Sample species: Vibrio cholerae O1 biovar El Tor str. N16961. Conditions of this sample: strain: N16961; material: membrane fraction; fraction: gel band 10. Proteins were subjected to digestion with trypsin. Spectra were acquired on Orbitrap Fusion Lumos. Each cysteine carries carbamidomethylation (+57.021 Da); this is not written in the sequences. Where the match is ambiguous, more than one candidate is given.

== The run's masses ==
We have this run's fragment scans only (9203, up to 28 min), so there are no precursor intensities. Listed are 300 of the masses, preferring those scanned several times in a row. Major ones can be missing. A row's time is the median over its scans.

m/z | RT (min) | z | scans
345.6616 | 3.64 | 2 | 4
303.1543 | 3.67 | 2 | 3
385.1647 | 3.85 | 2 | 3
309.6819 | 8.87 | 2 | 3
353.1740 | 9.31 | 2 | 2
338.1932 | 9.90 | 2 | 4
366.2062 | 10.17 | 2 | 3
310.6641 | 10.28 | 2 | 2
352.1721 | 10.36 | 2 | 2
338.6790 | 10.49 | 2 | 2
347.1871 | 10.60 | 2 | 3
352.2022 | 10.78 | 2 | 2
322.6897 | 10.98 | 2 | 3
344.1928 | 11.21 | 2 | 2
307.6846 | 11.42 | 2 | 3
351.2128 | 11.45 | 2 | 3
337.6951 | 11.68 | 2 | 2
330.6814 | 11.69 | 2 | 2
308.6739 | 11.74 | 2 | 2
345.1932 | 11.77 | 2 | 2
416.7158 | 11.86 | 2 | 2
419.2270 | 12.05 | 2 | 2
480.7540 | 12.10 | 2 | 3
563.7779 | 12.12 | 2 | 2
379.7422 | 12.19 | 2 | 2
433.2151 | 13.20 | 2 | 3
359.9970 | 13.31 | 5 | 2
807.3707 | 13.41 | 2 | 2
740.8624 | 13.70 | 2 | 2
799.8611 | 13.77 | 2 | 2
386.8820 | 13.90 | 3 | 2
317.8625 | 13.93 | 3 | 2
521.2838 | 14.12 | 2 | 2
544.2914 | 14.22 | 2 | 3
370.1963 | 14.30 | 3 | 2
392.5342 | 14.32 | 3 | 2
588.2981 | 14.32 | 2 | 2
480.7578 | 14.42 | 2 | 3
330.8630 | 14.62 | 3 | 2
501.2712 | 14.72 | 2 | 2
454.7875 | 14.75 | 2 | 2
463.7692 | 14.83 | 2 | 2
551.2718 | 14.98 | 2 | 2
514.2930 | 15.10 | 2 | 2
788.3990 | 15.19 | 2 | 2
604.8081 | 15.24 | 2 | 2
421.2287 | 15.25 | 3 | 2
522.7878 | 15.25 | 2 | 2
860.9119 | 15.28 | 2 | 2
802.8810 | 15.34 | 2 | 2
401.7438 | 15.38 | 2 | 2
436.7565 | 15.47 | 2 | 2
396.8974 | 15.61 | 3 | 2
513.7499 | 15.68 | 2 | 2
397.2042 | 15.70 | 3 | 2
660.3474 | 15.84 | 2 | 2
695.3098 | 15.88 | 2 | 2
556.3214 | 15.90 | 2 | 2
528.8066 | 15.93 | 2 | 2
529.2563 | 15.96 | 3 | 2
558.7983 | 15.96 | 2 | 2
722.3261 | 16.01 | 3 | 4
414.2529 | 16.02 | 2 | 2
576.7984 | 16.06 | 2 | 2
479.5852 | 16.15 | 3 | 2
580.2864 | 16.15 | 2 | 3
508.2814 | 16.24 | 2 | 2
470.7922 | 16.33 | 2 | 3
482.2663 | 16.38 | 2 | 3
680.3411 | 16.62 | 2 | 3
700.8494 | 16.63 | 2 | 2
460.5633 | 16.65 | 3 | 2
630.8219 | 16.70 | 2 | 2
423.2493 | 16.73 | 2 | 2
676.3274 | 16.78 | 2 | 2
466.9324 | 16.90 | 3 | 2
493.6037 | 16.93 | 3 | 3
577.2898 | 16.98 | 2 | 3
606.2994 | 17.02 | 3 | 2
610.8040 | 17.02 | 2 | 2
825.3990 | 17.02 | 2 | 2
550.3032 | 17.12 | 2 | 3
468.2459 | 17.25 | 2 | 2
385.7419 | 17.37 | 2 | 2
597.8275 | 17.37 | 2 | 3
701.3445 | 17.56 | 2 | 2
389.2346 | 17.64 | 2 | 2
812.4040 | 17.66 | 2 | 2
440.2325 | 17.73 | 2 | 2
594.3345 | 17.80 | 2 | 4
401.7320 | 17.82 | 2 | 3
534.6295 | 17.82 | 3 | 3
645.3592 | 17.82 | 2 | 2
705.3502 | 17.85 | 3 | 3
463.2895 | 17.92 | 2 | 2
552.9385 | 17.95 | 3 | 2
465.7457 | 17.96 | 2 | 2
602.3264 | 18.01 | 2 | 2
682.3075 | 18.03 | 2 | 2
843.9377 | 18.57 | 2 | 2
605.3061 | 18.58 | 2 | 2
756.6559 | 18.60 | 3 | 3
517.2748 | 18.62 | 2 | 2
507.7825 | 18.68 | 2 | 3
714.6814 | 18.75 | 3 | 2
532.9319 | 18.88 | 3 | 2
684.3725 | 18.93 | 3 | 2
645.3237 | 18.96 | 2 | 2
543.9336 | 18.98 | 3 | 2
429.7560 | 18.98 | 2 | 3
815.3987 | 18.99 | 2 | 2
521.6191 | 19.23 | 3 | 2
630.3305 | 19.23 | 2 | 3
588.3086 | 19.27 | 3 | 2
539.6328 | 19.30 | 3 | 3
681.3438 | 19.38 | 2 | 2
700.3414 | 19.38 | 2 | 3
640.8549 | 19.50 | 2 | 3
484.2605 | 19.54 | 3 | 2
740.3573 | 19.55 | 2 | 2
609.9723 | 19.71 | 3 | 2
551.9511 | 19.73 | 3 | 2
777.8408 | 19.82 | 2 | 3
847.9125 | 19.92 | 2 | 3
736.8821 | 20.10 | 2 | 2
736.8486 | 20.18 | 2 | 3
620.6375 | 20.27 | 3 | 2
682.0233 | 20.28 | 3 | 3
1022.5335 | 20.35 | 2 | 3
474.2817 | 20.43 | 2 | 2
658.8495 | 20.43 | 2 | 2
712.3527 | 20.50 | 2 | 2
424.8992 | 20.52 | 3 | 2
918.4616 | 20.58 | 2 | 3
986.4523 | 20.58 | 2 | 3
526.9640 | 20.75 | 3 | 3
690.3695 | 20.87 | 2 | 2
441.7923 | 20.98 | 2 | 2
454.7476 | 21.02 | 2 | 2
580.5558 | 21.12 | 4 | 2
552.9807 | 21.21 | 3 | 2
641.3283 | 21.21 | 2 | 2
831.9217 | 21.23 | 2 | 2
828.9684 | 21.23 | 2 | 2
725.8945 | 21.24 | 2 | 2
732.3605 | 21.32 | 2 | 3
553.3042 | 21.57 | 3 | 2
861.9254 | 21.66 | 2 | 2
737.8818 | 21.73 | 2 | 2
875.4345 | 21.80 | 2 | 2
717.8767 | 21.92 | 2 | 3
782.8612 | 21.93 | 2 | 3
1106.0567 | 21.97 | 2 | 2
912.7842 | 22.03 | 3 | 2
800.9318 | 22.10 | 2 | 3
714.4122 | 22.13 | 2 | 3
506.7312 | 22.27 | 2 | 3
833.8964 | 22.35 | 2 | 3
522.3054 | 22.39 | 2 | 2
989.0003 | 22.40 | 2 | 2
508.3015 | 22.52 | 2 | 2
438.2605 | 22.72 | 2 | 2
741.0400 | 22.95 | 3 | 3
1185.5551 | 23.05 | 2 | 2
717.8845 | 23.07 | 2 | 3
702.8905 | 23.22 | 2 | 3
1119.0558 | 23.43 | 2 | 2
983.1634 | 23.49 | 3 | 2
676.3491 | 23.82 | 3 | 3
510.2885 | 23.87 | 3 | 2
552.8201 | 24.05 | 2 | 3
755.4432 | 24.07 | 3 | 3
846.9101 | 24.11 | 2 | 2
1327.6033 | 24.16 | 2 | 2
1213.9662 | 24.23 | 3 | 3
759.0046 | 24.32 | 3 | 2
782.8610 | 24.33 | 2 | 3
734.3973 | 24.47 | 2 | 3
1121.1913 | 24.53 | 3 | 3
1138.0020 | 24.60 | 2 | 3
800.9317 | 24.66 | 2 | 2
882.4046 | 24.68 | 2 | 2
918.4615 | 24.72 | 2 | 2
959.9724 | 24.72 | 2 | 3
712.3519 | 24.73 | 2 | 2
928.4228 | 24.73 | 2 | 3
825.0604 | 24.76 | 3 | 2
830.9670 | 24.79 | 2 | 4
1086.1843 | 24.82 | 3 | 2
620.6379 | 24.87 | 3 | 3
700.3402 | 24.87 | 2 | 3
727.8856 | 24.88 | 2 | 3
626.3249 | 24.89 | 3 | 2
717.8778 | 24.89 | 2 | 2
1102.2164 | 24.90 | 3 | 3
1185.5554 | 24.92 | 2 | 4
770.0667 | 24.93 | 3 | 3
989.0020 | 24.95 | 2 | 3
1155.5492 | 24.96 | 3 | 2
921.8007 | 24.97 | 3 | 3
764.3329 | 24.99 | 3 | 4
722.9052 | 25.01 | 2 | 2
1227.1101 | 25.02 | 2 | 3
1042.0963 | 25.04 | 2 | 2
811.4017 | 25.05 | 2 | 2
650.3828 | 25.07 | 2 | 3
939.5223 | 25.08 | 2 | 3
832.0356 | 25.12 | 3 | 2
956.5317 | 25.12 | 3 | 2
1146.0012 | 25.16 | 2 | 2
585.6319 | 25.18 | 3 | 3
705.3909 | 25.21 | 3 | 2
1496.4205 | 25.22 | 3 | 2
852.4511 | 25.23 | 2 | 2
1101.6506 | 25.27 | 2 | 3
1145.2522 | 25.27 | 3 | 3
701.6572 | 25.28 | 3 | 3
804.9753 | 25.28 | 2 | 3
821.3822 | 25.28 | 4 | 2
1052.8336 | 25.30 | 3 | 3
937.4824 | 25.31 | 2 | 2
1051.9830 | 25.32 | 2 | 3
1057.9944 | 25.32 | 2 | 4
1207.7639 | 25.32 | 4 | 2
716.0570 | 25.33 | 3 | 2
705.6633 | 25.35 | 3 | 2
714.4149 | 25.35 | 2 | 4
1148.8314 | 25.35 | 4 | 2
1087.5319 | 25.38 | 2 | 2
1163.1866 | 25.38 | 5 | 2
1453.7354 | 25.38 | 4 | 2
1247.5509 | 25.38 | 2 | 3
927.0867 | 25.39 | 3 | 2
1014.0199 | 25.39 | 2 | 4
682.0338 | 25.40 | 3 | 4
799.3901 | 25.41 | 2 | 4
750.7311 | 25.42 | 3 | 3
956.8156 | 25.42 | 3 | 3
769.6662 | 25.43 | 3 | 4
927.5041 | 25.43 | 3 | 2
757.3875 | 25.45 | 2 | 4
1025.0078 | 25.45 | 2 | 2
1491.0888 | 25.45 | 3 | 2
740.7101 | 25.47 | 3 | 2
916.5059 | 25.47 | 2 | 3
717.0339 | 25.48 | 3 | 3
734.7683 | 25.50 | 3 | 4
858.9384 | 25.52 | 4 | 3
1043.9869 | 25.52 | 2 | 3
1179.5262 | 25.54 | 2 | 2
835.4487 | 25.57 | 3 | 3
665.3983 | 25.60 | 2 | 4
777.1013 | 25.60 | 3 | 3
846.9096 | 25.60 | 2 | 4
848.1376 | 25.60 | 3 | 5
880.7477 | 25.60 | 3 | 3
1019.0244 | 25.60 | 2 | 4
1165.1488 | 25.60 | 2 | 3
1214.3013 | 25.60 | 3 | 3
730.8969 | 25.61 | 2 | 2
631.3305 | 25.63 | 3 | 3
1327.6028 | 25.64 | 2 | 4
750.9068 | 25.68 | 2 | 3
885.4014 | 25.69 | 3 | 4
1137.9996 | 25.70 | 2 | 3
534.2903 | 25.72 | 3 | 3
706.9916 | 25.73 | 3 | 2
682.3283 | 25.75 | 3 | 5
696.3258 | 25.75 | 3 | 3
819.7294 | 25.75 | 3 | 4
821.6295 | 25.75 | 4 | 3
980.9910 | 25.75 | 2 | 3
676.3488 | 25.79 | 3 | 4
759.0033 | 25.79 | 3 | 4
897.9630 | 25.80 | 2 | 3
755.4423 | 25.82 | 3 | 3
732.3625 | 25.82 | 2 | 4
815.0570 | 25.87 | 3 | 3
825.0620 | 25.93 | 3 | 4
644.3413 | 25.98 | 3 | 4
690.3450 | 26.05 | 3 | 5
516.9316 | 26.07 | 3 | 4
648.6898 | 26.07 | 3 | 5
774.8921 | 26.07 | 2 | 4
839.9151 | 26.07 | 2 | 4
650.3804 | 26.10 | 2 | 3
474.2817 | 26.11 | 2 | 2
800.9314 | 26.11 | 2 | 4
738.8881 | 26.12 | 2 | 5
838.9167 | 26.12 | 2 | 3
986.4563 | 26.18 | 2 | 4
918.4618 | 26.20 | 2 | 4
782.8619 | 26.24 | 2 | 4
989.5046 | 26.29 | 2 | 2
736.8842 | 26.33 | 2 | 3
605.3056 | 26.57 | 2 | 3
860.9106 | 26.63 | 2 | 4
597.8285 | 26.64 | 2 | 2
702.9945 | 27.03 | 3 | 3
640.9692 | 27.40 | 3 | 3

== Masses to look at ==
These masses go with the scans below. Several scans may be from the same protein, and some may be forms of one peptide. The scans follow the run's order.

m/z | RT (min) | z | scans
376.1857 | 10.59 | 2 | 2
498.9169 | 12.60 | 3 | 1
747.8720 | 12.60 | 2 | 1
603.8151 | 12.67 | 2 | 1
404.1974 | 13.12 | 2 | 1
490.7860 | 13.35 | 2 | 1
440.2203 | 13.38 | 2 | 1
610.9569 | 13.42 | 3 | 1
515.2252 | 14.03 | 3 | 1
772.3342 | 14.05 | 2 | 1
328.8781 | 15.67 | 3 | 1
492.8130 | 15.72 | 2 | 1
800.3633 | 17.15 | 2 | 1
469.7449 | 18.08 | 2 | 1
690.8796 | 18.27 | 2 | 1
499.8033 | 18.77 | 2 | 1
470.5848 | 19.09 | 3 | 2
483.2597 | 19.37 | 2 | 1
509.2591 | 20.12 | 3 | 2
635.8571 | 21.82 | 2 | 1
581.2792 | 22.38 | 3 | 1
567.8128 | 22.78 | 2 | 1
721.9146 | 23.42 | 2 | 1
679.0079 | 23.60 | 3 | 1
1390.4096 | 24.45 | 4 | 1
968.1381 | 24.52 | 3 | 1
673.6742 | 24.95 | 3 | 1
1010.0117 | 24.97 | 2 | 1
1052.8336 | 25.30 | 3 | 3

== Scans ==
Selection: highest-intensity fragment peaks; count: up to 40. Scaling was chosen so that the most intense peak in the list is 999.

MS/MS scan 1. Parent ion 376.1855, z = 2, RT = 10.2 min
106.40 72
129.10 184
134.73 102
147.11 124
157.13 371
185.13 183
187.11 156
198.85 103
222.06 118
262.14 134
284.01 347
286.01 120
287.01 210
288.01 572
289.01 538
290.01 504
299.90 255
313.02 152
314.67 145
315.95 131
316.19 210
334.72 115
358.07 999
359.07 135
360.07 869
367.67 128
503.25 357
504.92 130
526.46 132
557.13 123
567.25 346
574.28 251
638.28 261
Ranking:
#1 LASAM[Oxidation]DK | 0.98
Protein: Acyl protein synthase/acyl-CoA reductase RfbN (VC_0251, Q9KV99)
Fragment ions: 129.10 y1-H2O | 147.11 y1 | 157.13 a2 | 185.13 b2 | 262.14 y2 | 367.67 prec-NH3^2 | 503.25 y5-CH4SO | 567.25 y5 | 638.28 y6

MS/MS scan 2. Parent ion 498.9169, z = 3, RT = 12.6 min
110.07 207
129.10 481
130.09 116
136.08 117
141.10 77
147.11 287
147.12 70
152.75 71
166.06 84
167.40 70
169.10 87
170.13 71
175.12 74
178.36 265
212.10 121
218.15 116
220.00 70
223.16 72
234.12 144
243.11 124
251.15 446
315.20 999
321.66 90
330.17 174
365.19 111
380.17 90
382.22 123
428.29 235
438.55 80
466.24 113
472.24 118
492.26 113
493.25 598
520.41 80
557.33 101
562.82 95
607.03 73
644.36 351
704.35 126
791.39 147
Ranking:
#1 IHNQPNM[Oxidation]SEIPAK | 0.99
Protein: Protein MioC homolog (mioC, Q9KVY6)
Fragment ions: 110.07 imm. H | 129.10 y1-H2O | 130.09 y1-NH3 | 141.10 int PA-CO | 147.11 y1 | 169.10 int PA | 212.10 int PN | 218.15 y2 | 223.16 a2 | 243.11 int NQ | 251.15 b2 | 315.20 y3 | 330.17 int SEI | 365.19 b3 | 380.17 int HNQ | 428.29 y4 | 493.25 b4 | 557.33 y5 | 644.36 y6 | 704.35 b6 | 791.39 y7

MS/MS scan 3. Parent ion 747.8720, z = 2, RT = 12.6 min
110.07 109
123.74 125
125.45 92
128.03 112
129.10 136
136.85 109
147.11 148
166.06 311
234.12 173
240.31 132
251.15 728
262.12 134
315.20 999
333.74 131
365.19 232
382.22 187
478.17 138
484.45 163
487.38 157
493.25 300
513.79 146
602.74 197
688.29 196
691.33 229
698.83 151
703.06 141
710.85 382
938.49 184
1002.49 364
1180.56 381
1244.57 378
The same neutral mass as scan 2, at another charge and at about the same time. The peaks in common include that scan's b2, b3, b4, y1 and y3.
Ranking:
#1 IHNQPNM[Oxidation]SEIPAK | 0.99
Protein: Protein MioC homolog (mioC, Q9KVY6)
Fragment ions: 110.07 imm. H | 129.10 y1-H2O | 147.11 y1 | 251.15 b2 | 315.20 y3 | 365.19 b3 | 493.25 b4 | 688.29 int PNM[Oxidation]SEI | 691.33 y12^2 | 938.49 y9-CH4SO | 1002.49 y9 | 1180.56 b10 | 1244.57 y11

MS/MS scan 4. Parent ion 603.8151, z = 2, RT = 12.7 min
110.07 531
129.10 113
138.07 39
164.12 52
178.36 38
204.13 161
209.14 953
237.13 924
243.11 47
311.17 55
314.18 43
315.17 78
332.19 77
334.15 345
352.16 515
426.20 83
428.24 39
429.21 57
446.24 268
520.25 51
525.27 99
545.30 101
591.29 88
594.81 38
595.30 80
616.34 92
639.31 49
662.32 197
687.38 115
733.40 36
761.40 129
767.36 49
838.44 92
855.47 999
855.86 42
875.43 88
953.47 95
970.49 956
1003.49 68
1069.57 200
Ranking:
#1 HVDPAAAVNQGK | 0.99
Protein: Succinate dehydrogenase iron-sulfur subunit (VC_2657, Q9KNS4)
Fragment ions: 110.07 imm. H | 129.10 y1-H2O | 204.13 y2 | 209.14 a2 | 237.13 b2 | 243.11 int NQ | 311.17 int PAAA | 314.18 y3-H2O | 315.17 y3-NH3 | 332.19 y3 | 334.15 b3-H2O | 352.16 b3 | 428.24 y9^2 | 429.21 y4-NH3 | 446.24 y4 | 520.25 b5 | 545.30 y5 | 591.29 b6 | 594.81 prec-H2O^2 | 595.30 prec-NH3^2 | 616.34 y6 | 662.32 b7 | 687.38 y7 | 733.40 a8 | 761.40 b8 | 838.44 y9-NH3 | 855.47 y9 | 875.43 b9 | 953.47 y10-NH3 | 970.49 y10 | 1003.49 b10 | 1069.57 y11

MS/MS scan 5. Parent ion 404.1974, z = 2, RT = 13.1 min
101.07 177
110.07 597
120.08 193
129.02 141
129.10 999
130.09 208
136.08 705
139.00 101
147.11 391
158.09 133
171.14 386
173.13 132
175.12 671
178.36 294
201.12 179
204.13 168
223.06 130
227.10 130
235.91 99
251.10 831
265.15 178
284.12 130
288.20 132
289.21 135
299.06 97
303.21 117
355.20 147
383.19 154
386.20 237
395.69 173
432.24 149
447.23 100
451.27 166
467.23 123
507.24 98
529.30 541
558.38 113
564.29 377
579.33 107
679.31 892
Ranking:
#1 DYPEGVK | 0.80
Protein: Succinate dehydrogenase iron-sulfur subunit (VC_2657, Q9KNS4), if the peptide is right
Fragment ions: 129.10 y1-H2O | 130.09 y1-NH3 | 136.08 imm. Y | 147.11 y1 | 251.10 a2 | 265.15 y5^2 | 284.12 int PEG | 303.21 y3 | 383.19 int PEGV | 432.24 y4 | 529.30 y5

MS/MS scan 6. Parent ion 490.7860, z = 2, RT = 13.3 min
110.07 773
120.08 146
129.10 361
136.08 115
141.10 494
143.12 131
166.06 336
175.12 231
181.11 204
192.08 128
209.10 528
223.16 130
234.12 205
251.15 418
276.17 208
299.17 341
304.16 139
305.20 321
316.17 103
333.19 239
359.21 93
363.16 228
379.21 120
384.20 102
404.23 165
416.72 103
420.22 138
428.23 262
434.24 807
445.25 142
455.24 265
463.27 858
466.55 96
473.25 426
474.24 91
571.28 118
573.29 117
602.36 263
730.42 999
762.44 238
Ranking:
#1 IHQNLISR | 0.99
Protein: Lipopolysaccharide assembly protein B (lapB, Q9KQT6)
Fragment ions: 110.07 imm. H | 175.12 y1 | 223.16 a2 | 251.15 b2 | 379.21 b3 | 434.24 y7^2 | 602.36 y5 | 730.42 y6

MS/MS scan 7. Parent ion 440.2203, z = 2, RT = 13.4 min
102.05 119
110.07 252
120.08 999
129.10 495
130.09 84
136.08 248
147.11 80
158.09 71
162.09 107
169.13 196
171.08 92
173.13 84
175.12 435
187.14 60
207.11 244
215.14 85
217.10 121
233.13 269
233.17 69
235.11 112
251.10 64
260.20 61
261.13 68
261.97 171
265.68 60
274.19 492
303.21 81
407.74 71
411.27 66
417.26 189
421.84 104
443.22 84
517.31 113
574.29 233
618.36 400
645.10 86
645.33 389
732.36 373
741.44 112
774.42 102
Ranking:
#1 FSANADVR | 0.99
Protein: Acyl protein synthase/acyl-CoA reductase RfbN (VC_0251, Q9KV99)
Fragment ions: 120.08 imm. F | 158.09 y1-NH3 | 175.12 y1 | 207.11 a2 | 217.10 b2-H2O | 235.11 b2 | 274.19 y2 | 443.22 y4-NH3 | 574.29 y5 | 645.33 y6 | 732.36 y7

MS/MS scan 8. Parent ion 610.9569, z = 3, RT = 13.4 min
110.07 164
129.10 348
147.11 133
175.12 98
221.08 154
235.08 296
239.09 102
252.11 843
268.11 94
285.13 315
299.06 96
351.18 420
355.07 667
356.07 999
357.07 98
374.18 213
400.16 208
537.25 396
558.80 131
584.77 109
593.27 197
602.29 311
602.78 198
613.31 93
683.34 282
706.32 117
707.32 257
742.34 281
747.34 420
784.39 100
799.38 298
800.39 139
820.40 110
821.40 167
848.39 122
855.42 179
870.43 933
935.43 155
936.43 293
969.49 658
Ranking:
#1 KPEDGTNLQTPEQM[Oxidation]AR | 0.90
Protein: Succinate dehydrogenase iron-sulfur subunit (VC_2657, Q9KNS4)
Fragment ions: 175.12 y1 | 374.18 y6^2 | 602.29 y10^2 | 742.34 b7 | 747.34 y6 | 848.39 y7 | 855.42 b8

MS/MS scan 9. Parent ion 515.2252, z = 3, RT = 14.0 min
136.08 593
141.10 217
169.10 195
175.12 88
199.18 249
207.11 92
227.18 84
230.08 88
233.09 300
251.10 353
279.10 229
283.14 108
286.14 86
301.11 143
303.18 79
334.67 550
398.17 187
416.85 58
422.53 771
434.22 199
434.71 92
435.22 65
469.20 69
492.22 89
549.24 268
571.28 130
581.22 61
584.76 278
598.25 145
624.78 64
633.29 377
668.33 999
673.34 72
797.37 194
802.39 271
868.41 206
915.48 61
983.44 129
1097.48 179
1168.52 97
Ranking:
#1 YDPANDAEPHMQR | 0.99
Protein: Succinate dehydrogenase iron-sulfur subunit (VC_2657, Q9KNS4)
Fragment ions: 136.08 imm. Y | 141.10 int PA-CO | 169.10 int PA | 175.12 y1 | 230.08 int ND | 251.10 a2 | 279.10 b2 | 283.14 int PAN | 286.14 y4^2 | 301.11 int AND | 303.18 y2 | 334.67 y5^2 | 398.17 int DPAN | 422.53 y11^3 | 434.22 y3 | 434.71 y7^2 | 469.20 int PANDA | 492.22 y8^2 | 549.24 y9^2 | 571.28 y4 | 584.76 y10^2 | 598.25 int PANDAE | 624.78 y11-NH3^2 | 633.29 y11^2 | 668.33 y5 | 797.37 y6 | 868.41 y7 | 983.44 y8 | 1097.48 y9 | 1168.52 y10

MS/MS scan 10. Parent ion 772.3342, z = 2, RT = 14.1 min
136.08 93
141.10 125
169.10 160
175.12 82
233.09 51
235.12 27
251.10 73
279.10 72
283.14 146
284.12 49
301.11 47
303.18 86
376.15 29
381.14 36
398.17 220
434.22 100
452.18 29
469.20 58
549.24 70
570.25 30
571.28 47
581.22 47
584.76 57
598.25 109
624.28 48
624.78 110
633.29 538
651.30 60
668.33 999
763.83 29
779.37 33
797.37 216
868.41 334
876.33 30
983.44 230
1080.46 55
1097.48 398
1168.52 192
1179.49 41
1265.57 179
Same neutral mass as scan 9, in a different charge state and at about the same time. Recurring here: that scan's y6, y7, y8, y9, y9^2, y10, y10^2 and y11^2.
Ranking:
#1 YDPANDAEPHMQR | 0.99
Protein: Succinate dehydrogenase iron-sulfur subunit (VC_2657, Q9KNS4)
Fragment ions: 136.08 imm. Y | 141.10 int PA-CO | 169.10 int PA | 175.12 y1 | 235.12 int PH | 251.10 a2 | 279.10 b2 | 283.14 int PAN | 301.11 int AND | 303.18 y2 | 376.15 b3 | 398.17 int DPAN | 434.22 y3 | 469.20 int PANDA | 549.24 y9^2 | 571.28 y4 | 584.76 y10^2 | 598.25 int PANDAE | 624.28 y11-H2O^2 | 624.78 y11-NH3^2 | 633.29 y11^2 | 651.30 y5-NH3 | 668.33 y5 | 779.37 y6-H2O | 797.37 y6 | 868.41 y7 | 876.33 b8 | 983.44 y8 | 1080.46 y9-NH3 | 1097.48 y9 | 1168.52 y10 | 1265.57 y11

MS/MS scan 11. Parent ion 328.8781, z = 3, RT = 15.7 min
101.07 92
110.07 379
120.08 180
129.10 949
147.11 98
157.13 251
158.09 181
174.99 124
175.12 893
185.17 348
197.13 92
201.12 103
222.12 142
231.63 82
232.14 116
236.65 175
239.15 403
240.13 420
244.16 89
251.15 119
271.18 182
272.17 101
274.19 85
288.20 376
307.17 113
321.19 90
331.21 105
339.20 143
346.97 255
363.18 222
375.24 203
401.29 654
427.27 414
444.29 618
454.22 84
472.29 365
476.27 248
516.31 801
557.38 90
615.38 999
Ranking:
#1 IQKVDILR | 0.99
Protein: Succinate dehydrogenase iron-sulfur subunit (VC_2657, Q9KNS4)
Fragment ions: 101.07 imm. Q | 158.09 y1-NH3 | 175.12 y1 | 271.18 y2-NH3 | 288.20 y2 | 401.29 y3 | 427.27 y7-H2O^2 | 516.31 y4 | 615.38 y5

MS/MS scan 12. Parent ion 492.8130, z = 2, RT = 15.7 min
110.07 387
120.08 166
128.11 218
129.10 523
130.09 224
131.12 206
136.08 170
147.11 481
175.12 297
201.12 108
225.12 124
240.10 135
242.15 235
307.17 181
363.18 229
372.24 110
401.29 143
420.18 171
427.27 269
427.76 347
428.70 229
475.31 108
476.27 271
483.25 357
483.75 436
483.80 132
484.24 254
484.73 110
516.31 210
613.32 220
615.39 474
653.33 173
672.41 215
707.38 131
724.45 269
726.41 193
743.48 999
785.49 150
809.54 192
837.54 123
Same neutral mass as scan 11, in a different charge state and at about the same time. Recurring here: scan 11's y1, y3, y4 and y5.
Ranking:
#1 IQKVDILR | 0.99
Protein: Succinate dehydrogenase iron-sulfur subunit (VC_2657, Q9KNS4)
Fragment ions: 175.12 y1 | 225.12 b2-NH3 | 242.15 b2 | 372.24 y6^2 | 401.29 y3 | 427.27 y7-H2O^2 | 427.76 y7-NH3^2 | 516.31 y4 | 615.39 y5 | 743.48 y6

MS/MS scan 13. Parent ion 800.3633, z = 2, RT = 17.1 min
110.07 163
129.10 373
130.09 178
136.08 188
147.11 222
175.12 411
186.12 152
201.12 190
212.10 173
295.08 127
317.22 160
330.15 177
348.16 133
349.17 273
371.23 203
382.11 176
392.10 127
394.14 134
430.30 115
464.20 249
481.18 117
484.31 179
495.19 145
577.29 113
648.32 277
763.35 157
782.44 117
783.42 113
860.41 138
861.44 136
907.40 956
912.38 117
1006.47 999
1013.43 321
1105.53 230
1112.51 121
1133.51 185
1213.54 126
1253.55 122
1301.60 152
Ranking:
#1 LSM[Oxidation]M[Oxidation]VVGSDALDSDK | 0.99
Protein: Acyl protein synthase/acyl-CoA reductase RfbN (VC_0251, Q9KV99)
Fragment ions: 129.10 y1-H2O | 130.09 y1-NH3 | 147.11 y1 | 201.12 b2 | 295.08 int M[Oxidation]M[Oxidation] | 330.15 b3-H2O | 348.16 b3 | 349.17 y3 | 382.11 int SM[Oxidation]M[Oxidation] | 394.14 int M[Oxidation]M[Oxidation]V | 464.20 y4 | 481.18 int SM[Oxidation]M[Oxidation]V | 495.19 b4 | 577.29 y5 | 648.32 y6 | 763.35 y7 | 907.40 y9 | 1006.47 y10 | 1105.53 y11

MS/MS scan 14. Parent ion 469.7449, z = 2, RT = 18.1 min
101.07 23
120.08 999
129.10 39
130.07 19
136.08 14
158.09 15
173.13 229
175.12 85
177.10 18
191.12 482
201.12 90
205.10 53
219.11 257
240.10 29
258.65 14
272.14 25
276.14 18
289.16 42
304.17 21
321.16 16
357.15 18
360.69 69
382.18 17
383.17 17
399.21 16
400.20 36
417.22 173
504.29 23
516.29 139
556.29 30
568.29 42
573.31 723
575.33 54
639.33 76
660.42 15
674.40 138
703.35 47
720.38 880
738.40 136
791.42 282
Ranking:
#1 FAFGVQNR | 0.99
Protein: Chemotaxis protein PomB (VC_0893, Q9KTK9)
Fragment ions: 101.07 imm. Q | 120.08 imm. F | 158.09 y1-NH3 | 175.12 y1 | 177.10 int FG-CO | 191.12 a2 | 205.10 int FG | 219.11 b2 | 258.65 y4^2 | 272.14 y2-NH3 | 276.14 int AFG | 289.16 y2 | 304.17 int FGV | 360.69 y6^2 | 399.21 y3-H2O | 400.20 y3-NH3 | 417.22 y3 | 516.29 y4 | 556.29 y5-NH3 | 573.31 y5 | 703.35 y6-NH3 | 720.38 y6 | 791.42 y7

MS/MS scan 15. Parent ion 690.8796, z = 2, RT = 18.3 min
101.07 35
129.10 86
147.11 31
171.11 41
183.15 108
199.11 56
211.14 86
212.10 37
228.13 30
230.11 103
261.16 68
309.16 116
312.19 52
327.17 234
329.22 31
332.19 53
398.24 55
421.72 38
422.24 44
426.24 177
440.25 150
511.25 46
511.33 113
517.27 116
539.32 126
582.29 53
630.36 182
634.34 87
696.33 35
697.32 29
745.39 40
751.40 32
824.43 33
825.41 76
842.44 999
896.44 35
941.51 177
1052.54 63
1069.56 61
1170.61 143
Ranking:
#1 LPTQVPDIGQANK | 0.99
Protein: Acyl protein synthase/acyl-CoA reductase RfbN (VC_0251, Q9KV99)
Fragment ions: 101.07 imm. Q | 129.10 y1-H2O | 147.11 y1 | 171.11 int IG | 183.15 a2 | 199.11 int PT | 211.14 b2 | 212.10 int TQ-H2O | 228.13 int QV | 230.11 int TQ | 261.16 y2 | 309.16 int PTQ-H2O | 312.19 b3 | 327.17 int PTQ | 332.19 y3 | 421.72 y8^2 | 422.24 b4-H2O | 426.24 int PTQV | 440.25 b4 | 511.25 int PDIGQ | 511.33 a5 | 517.27 y5 | 539.32 b5 | 582.29 int PDIGQA | 630.36 y6 | 634.34 y12^2 | 745.39 y7 | 751.40 b7 | 824.43 y8-H2O | 825.41 y8-NH3 | 842.44 y8 | 941.51 y9 | 1052.54 y10-NH3 | 1069.56 y10 | 1170.61 y11

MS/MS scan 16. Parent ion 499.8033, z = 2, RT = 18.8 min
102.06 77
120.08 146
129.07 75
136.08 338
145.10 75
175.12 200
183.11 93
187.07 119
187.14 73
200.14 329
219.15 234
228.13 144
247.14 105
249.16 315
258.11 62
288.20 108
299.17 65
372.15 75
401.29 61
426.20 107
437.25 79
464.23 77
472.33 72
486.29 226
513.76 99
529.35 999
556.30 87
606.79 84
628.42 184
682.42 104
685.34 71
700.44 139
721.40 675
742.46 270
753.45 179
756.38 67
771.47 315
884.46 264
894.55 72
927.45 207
Ranking:
#1 NLALQQLAK | 0.60
#2 NLLEQLLR | 0.20
Protein: Lipopolysaccharide assembly protein B (lapB, Q9KQT6), if the peptide is right
Fragment ions under the best match: 200.14 a2 | 228.13 b2 | 299.17 b3 | 700.44 y6 | 771.47 y7
Likely interfering peptide: AGENVGALLR, 2+, precursor 500.28. Ions: 129.07 b2 | 175.12 y1 | 258.11 b3 | 288.20 y2 | 372.15 b4 | 401.29 y3 | 472.33 y4 | 529.35 y5 | 628.42 y6 | 742.46 y7

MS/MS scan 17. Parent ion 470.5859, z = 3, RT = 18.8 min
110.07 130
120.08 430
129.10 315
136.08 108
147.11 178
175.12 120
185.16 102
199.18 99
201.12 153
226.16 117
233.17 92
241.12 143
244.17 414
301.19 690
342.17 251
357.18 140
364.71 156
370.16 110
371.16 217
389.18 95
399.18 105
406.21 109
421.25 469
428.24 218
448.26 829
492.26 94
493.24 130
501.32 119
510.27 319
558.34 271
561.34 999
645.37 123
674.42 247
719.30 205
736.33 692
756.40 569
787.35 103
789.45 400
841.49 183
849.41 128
Ranking:
#1 KYNSQDILFGPK | 0.99
Protein: Acyl protein synthase/acyl-CoA reductase RfbN (VC_0251, Q9KV99)
Fragment ions: 120.08 imm. F | 129.10 y1-H2O | 136.08 imm. Y | 147.11 y1 | 226.16 y2-H2O | 244.17 y2 | 301.19 y3 | 357.18 int QDI | 389.18 b3-NH3 | 406.21 b3 | 448.26 y4 | 493.24 b4 | 561.34 y5 | 674.42 y6 | 719.30 b6-NH3 | 736.33 b6 | 789.45 y7 | 849.41 b7

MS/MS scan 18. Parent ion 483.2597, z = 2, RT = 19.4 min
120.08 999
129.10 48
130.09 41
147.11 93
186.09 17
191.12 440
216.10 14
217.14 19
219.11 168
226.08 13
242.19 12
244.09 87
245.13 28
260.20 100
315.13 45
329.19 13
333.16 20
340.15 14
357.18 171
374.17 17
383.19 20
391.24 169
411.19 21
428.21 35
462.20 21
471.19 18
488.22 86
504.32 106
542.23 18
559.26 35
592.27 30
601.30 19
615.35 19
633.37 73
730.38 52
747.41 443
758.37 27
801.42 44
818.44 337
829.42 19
Ranking:
#1 FANEIMLK | 0.99
Protein: Acyl protein synthase/acyl-CoA reductase RfbN (VC_0251, Q9KV99)
Fragment ions: 120.08 imm. F | 129.10 y1-H2O | 130.09 y1-NH3 | 147.11 y1 | 186.09 int AN | 191.12 a2 | 216.10 int NE-CO | 217.14 int IM-CO | 219.11 b2 | 226.08 int NE-H2O | 242.19 y2-H2O | 244.09 int NE | 245.13 int IM | 260.20 y2 | 315.13 int ANE | 333.16 b3 | 357.18 int NEI | 374.17 int EIM | 391.24 y3 | 428.21 int ANEI | 462.20 b4 | 488.22 int NEIM | 504.32 y4 | 615.35 y5-H2O | 633.37 y5 | 730.38 y6-NH3 | 747.41 y6 | 801.42 y7-NH3 | 818.44 y7

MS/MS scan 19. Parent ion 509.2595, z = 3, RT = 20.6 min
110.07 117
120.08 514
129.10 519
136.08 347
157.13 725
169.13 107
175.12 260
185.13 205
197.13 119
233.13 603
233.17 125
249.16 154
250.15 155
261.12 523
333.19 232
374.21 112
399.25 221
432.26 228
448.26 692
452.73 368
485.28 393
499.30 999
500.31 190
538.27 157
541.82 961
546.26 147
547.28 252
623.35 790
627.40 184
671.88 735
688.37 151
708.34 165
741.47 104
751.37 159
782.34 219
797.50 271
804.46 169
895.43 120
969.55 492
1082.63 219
Ranking:
#1 IFEQLIDEPEHR | 0.90
Protein: Lipopolysaccharide assembly protein B (lapB, Q9KQT6)
Fragment ions: 110.07 imm. H | 120.08 imm. F | 175.12 y1 | 233.17 a2 | 261.12 y4-NH3^2 | 538.27 y4 | 782.34 y6 | 895.43 y7
Likely interfering peptide: ALPYIGDGLKPVQR, 3+, precursor 509.63. Ions: 185.13 b2 | 499.30 y4 | 627.40 y5 | 797.50 y7 | 969.55 y9 | 1082.63 y10

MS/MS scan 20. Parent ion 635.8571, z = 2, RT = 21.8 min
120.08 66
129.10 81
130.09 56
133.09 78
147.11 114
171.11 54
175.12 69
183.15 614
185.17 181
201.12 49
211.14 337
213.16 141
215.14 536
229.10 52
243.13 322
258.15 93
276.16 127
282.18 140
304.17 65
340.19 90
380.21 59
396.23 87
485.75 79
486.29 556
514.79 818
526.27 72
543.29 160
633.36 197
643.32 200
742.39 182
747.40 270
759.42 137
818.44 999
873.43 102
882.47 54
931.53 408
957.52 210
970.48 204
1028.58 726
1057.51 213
Ranking:
#1 IEPLANFPIEK | 0.99
Protein: Succinate dehydrogenase iron-sulfur subunit (VC_2657, Q9KNS4)
Fragment ions: 120.08 imm. F | 129.10 y1-H2O | 130.09 y1-NH3 | 147.11 y1 | 183.15 int PL-CO | 211.14 int PL | 215.14 a2 | 243.13 b2 | 258.15 y2-H2O | 276.16 y2 | 282.18 int PLA | 340.19 b3 | 396.23 int PLAN | 486.29 y4 | 514.79 y9^2 | 543.29 int PLANF | 633.36 y5 | 747.40 y6 | 818.44 y7 | 882.47 b8 | 931.53 y8 | 1028.58 y9

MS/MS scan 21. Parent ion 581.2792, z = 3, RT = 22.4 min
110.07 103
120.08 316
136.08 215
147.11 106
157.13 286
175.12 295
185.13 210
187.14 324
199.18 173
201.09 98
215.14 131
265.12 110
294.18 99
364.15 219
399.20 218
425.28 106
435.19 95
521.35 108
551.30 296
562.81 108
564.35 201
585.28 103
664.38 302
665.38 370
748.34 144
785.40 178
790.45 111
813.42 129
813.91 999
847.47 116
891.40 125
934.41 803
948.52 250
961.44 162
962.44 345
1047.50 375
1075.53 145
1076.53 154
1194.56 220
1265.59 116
Ranking:
#1 IAEYAFIGEYWHDK | 0.99
Protein: Acyl protein synthase/acyl-CoA reductase RfbN (VC_0251, Q9KV99)
Fragment ions: 110.07 imm. H | 120.08 imm. F | 136.08 imm. Y | 147.11 y1 | 157.13 a2 | 185.13 b2 | 364.15 int AEY | 399.20 y3 | 435.19 int AEYA | 585.28 y4 | 748.34 y5 | 934.41 y7 | 1047.50 y8 | 1194.56 y9 | 1265.59 y10

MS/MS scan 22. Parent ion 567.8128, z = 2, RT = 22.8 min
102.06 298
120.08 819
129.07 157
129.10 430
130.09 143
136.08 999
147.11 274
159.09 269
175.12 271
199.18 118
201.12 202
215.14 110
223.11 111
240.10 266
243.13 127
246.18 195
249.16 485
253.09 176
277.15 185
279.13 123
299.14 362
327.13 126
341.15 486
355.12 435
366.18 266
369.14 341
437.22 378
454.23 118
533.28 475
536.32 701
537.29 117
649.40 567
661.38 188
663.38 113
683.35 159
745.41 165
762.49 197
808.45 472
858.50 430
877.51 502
Ranking:
#1 EQDLITFLR | 0.99
Protein: Lipopolysaccharide assembly protein B (lapB, Q9KQT6)
Fragment ions: 102.06 a1 | 120.08 imm. F | 175.12 y1 | 240.10 b2-H2O | 355.12 b3-H2O | 536.32 y4 | 649.40 y5 | 762.49 y6 | 877.51 y7

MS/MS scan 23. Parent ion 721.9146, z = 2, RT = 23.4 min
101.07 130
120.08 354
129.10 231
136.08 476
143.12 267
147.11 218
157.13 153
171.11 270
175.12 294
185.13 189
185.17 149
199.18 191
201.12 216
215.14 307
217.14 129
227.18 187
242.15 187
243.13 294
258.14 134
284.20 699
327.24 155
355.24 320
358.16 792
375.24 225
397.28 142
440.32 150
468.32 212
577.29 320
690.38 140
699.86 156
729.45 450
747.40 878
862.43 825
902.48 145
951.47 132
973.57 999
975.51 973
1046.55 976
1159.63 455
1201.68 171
Ranking:
#1 GIILALDGLSDTVR | 0.99
Protein: Ferrous iron transport protein A (VC_2078, Q9KQC2)
Fragment ions: 143.12 a2 | 157.13 int LA-CO | 171.11 b2 | 175.12 y1 | 185.13 int LA | 199.18 int II-CO | 201.12 int LS | 227.18 int II | 258.14 int GLS | 284.20 b3 | 375.24 y3 | 397.28 b4 | 440.32 a5 | 468.32 b5 | 577.29 y5 | 690.38 y6 | 747.40 y7 | 862.43 y8 | 975.51 y9 | 1046.55 y10 | 1159.63 y11

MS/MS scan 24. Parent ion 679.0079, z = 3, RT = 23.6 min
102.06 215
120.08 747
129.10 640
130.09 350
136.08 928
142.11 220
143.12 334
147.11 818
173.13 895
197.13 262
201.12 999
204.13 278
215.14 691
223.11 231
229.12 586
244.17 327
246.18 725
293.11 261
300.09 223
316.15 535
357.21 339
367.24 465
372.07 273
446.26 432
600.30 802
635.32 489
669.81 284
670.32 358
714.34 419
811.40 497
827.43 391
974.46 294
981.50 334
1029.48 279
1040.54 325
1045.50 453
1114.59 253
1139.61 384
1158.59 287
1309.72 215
Ranking:
#1 VESSLDFVIAM[Oxidation]LNPDGSPK | 0.99
Protein: Succinate dehydrogenase iron-sulfur subunit (VC_2657, Q9KNS4)
Fragment ions: 102.06 imm. E | 120.08 imm. F | 129.10 y1-H2O | 130.09 y1-NH3 | 147.11 y1 | 201.12 a2 | 229.12 b2 | 244.17 y2 | 316.15 b3 | 600.30 y6 | 714.34 y7 | 827.43 y8 | 974.46 y9 | 981.50 y10-CH4SO | 1045.50 y10 | 1158.59 y11
Likely interfering peptide: ELGILTVAVVTKPFSFEGK, 3+, precursor 679.05. Ions: 204.13 y2 | 811.40 y7 | 1040.54 y9 | 1139.61 y10 | 1309.72 y12

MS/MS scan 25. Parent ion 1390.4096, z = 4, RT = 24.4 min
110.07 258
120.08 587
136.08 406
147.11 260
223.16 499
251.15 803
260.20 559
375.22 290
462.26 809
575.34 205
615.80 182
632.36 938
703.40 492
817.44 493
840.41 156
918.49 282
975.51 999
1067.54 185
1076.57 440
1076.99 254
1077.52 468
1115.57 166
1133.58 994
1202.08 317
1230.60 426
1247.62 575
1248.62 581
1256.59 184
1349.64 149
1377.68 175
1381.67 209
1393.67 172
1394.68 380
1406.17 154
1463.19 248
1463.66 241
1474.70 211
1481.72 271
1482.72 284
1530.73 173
Ranking: unknown

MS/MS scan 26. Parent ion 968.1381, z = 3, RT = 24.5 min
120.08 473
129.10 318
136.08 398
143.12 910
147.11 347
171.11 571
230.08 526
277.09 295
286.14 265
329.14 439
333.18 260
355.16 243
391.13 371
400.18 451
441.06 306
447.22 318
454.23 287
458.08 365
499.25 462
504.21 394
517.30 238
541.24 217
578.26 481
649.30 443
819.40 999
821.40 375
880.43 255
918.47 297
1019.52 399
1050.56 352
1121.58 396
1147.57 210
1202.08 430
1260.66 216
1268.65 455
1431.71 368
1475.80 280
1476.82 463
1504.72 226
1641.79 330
Ranking:
#1 AVDNVFDVVDSVHEDIQTVGLAMNGEK selected as M+1 | 0.99
Protein: Acyl protein synthase/acyl-CoA reductase RfbN (VC_0251, Q9KV99)
Fragment ions: 120.08 imm. F | 129.10 y1-H2O | 143.12 a2 | 147.11 y1 | 171.11 b2 | 230.08 int DN | 286.14 b3 | 329.14 int VDN | 333.18 y3 | 400.18 b4 | 447.22 y4 | 499.25 b5 | 578.26 y5 | 649.30 y6 | 819.40 y8 | 821.40 y15^2 | 918.47 y9 | 1019.52 y10 | 1147.57 y11 | 1202.08 y22^2 | 1260.66 y12 | 1641.79 y15

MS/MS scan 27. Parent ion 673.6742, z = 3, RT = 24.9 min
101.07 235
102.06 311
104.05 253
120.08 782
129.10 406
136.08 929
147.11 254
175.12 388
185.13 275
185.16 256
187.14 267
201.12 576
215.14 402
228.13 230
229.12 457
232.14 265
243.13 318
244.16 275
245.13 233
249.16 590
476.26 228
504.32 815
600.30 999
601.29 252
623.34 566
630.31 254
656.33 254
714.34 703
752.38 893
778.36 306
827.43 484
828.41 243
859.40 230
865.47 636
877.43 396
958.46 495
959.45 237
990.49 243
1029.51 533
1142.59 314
Relative to scan 24, the neutral mass is about 16.00 Da lighter. Shared peaks include that scan's b2, y1, y2, y6, y7 and y8. Shifted by that mass: that scan's y9 to 958.46, y10 to 1029.51, y11 to 1142.59.
Ranking:
#1 VESSLDFVIAMLNPDGSPK | 0.99
Protein: Succinate dehydrogenase iron-sulfur subunit (VC_2657, Q9KNS4)
Fragment ions: 102.06 imm. E | 104.05 imm. M | 120.08 imm. F | 129.10 y1-H2O | 147.11 y1 | 185.13 int IA | 201.12 a2 | 228.13 int LN | 229.12 b2 | 244.16 y2 | 600.30 y6 | 714.34 y7 | 752.38 y14^2 | 778.36 b7 | 827.43 y8 | 859.40 b8-H2O | 877.43 b8 | 958.46 y9 | 1029.51 y10 | 1142.59 y11

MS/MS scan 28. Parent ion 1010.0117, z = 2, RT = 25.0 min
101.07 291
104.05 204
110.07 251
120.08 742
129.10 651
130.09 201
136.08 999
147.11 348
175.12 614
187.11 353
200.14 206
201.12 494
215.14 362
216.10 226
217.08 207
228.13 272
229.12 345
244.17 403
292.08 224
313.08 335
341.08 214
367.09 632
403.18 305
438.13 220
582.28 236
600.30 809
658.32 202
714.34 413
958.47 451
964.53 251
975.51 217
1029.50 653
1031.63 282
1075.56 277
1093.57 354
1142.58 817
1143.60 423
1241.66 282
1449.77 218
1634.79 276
The same neutral mass as scan 27, at another charge and at about the same time. Shared peaks include scan 27's b2, y1, y2, y6, y7, y9, y10 and y11.
Ranking:
#1 VESSLDFVIAMLNPDGSPK | 0.99
Protein: Succinate dehydrogenase iron-sulfur subunit (VC_2657, Q9KNS4)
Fragment ions: 104.05 imm. M | 120.08 imm. F | 129.10 y1-H2O | 130.09 y1-NH3 | 147.11 y1 | 200.14 int LN-CO | 201.12 a2 | 217.08 int ES | 228.13 int LN | 229.12 b2 | 244.17 y2 | 403.18 b4 | 582.28 y6-H2O | 600.30 y6 | 714.34 y7 | 958.47 y9 | 1029.50 y10 | 1142.58 y11 | 1241.66 y12

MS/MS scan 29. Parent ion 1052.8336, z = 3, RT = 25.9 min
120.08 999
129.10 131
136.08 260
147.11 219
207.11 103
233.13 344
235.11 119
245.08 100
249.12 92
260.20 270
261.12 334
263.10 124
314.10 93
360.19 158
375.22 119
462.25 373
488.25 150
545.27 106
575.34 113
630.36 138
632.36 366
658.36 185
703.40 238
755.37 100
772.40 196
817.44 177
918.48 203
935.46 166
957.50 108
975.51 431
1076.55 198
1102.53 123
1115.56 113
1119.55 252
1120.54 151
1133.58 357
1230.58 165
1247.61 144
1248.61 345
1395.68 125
Ranking: unidentified

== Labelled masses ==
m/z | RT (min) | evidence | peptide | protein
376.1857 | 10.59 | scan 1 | LASAM[Oxidation]DK | Acyl protein synthase/acyl-CoA reductase RfbN (Q9KV99)
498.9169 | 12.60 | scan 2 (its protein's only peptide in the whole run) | IHNQPNM[Oxidation]SEIPAK | mioC (rests on one peptide)
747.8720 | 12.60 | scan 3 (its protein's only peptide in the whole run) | IHNQPNM[Oxidation]SEIPAK | mioC (rests on one peptide)
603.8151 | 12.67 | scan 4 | HVDPAAAVNQGK | Succinate dehydrogenase iron-sulfur subunit (Q9KNS4)
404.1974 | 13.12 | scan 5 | DYPEGVK (uncertain) | Succinate dehydrogenase iron-sulfur subunit (Q9KNS4), if the peptide is right
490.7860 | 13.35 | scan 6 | IHQNLISR | lapB
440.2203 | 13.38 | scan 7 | FSANADVR | Acyl protein synthase/acyl-CoA reductase RfbN (Q9KV99)
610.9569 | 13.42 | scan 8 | KPEDGTNLQTPEQM[Oxidation]AR | Succinate dehydrogenase iron-sulfur subunit (Q9KNS4)
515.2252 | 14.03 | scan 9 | YDPANDAEPHMQR | Succinate dehydrogenase iron-sulfur subunit (Q9KNS4)
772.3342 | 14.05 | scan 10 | YDPANDAEPHMQR | Succinate dehydrogenase iron-sulfur subunit (Q9KNS4)
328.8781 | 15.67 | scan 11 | IQKVDILR | Succinate dehydrogenase iron-sulfur subunit (Q9KNS4)
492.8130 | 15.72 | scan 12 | IQKVDILR | Succinate dehydrogenase iron-sulfur subunit (Q9KNS4)
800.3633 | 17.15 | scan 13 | LSM[Oxidation]M[Oxidation]VVGSDALDSDK | Acyl protein synthase/acyl-CoA reductase RfbN (Q9KV99)
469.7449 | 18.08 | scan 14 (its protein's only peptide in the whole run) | FAFGVQNR | Chemotaxis protein PomB (Q9KTK9) (rests on one peptide)
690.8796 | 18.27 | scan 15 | LPTQVPDIGQANK | Acyl protein synthase/acyl-CoA reductase RfbN (Q9KV99)
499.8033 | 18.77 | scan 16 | NLALQQLAK (uncertain) | lapB, if the peptide is right
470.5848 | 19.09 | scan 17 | KYNSQDILFGPK | Acyl protein synthase/acyl-CoA reductase RfbN (Q9KV99)
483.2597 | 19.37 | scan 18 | FANEIMLK | Acyl protein synthase/acyl-CoA reductase RfbN (Q9KV99)
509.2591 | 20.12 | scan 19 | IFEQLIDEPEHR | lapB
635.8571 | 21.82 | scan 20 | IEPLANFPIEK | Succinate dehydrogenase iron-sulfur subunit (Q9KNS4)
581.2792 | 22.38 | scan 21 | IAEYAFIGEYWHDK | Acyl protein synthase/acyl-CoA reductase RfbN (Q9KV99)
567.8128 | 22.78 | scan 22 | EQDLITFLR | lapB
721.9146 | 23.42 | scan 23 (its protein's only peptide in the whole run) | GIILALDGLSDTVR | Ferrous iron transport protein A (Q9KQC2) (rests on one peptide)
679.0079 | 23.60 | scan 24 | VESSLDFVIAM[Oxidation]LNPDGSPK | Succinate dehydrogenase iron-sulfur subunit (Q9KNS4)
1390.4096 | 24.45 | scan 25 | no label | -
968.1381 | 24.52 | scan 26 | AVDNVFDVVDSVHEDIQTVGLAMNGEK selected as M+1 | Acyl protein synthase/acyl-CoA reductase RfbN (Q9KV99)
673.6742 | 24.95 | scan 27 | VESSLDFVIAMLNPDGSPK | Succinate dehydrogenase iron-sulfur subunit (Q9KNS4)
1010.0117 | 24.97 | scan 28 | VESSLDFVIAMLNPDGSPK | Succinate dehydrogenase iron-sulfur subunit (Q9KNS4)
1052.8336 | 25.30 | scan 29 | no label | -

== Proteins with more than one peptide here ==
- Scans 1, 7, 13, 15, 17, 18, 21 and 26: 8 peptides of Acyl protein synthase/acyl-CoA reductase RfbN (VC_0251, Q9KV99). These scans cover residues 588-595, 613-639, 683-689, 694-706, 711-724, 751-777 and 781-788 of its 825 residues.
- Scans 4, 8, 9, 10, 11, 12, 20, 24, 27 and 28: 6 peptides of Succinate dehydrogenase iron-sulfur subunit (VC_2657, Q9KNS4). These scans cover residues 6-26, 91-101, 127-142 and 218-248 of its 252 residues. Scan 5 may belong here too.
- Scans 6, 19 and 22: 3 peptides of Lipopolysaccharide assembly protein B (lapB, Q9KQT6). These scans cover residues 91-98, 129-140 and 265-273 of its 389 residues. Scan 16 may belong here too.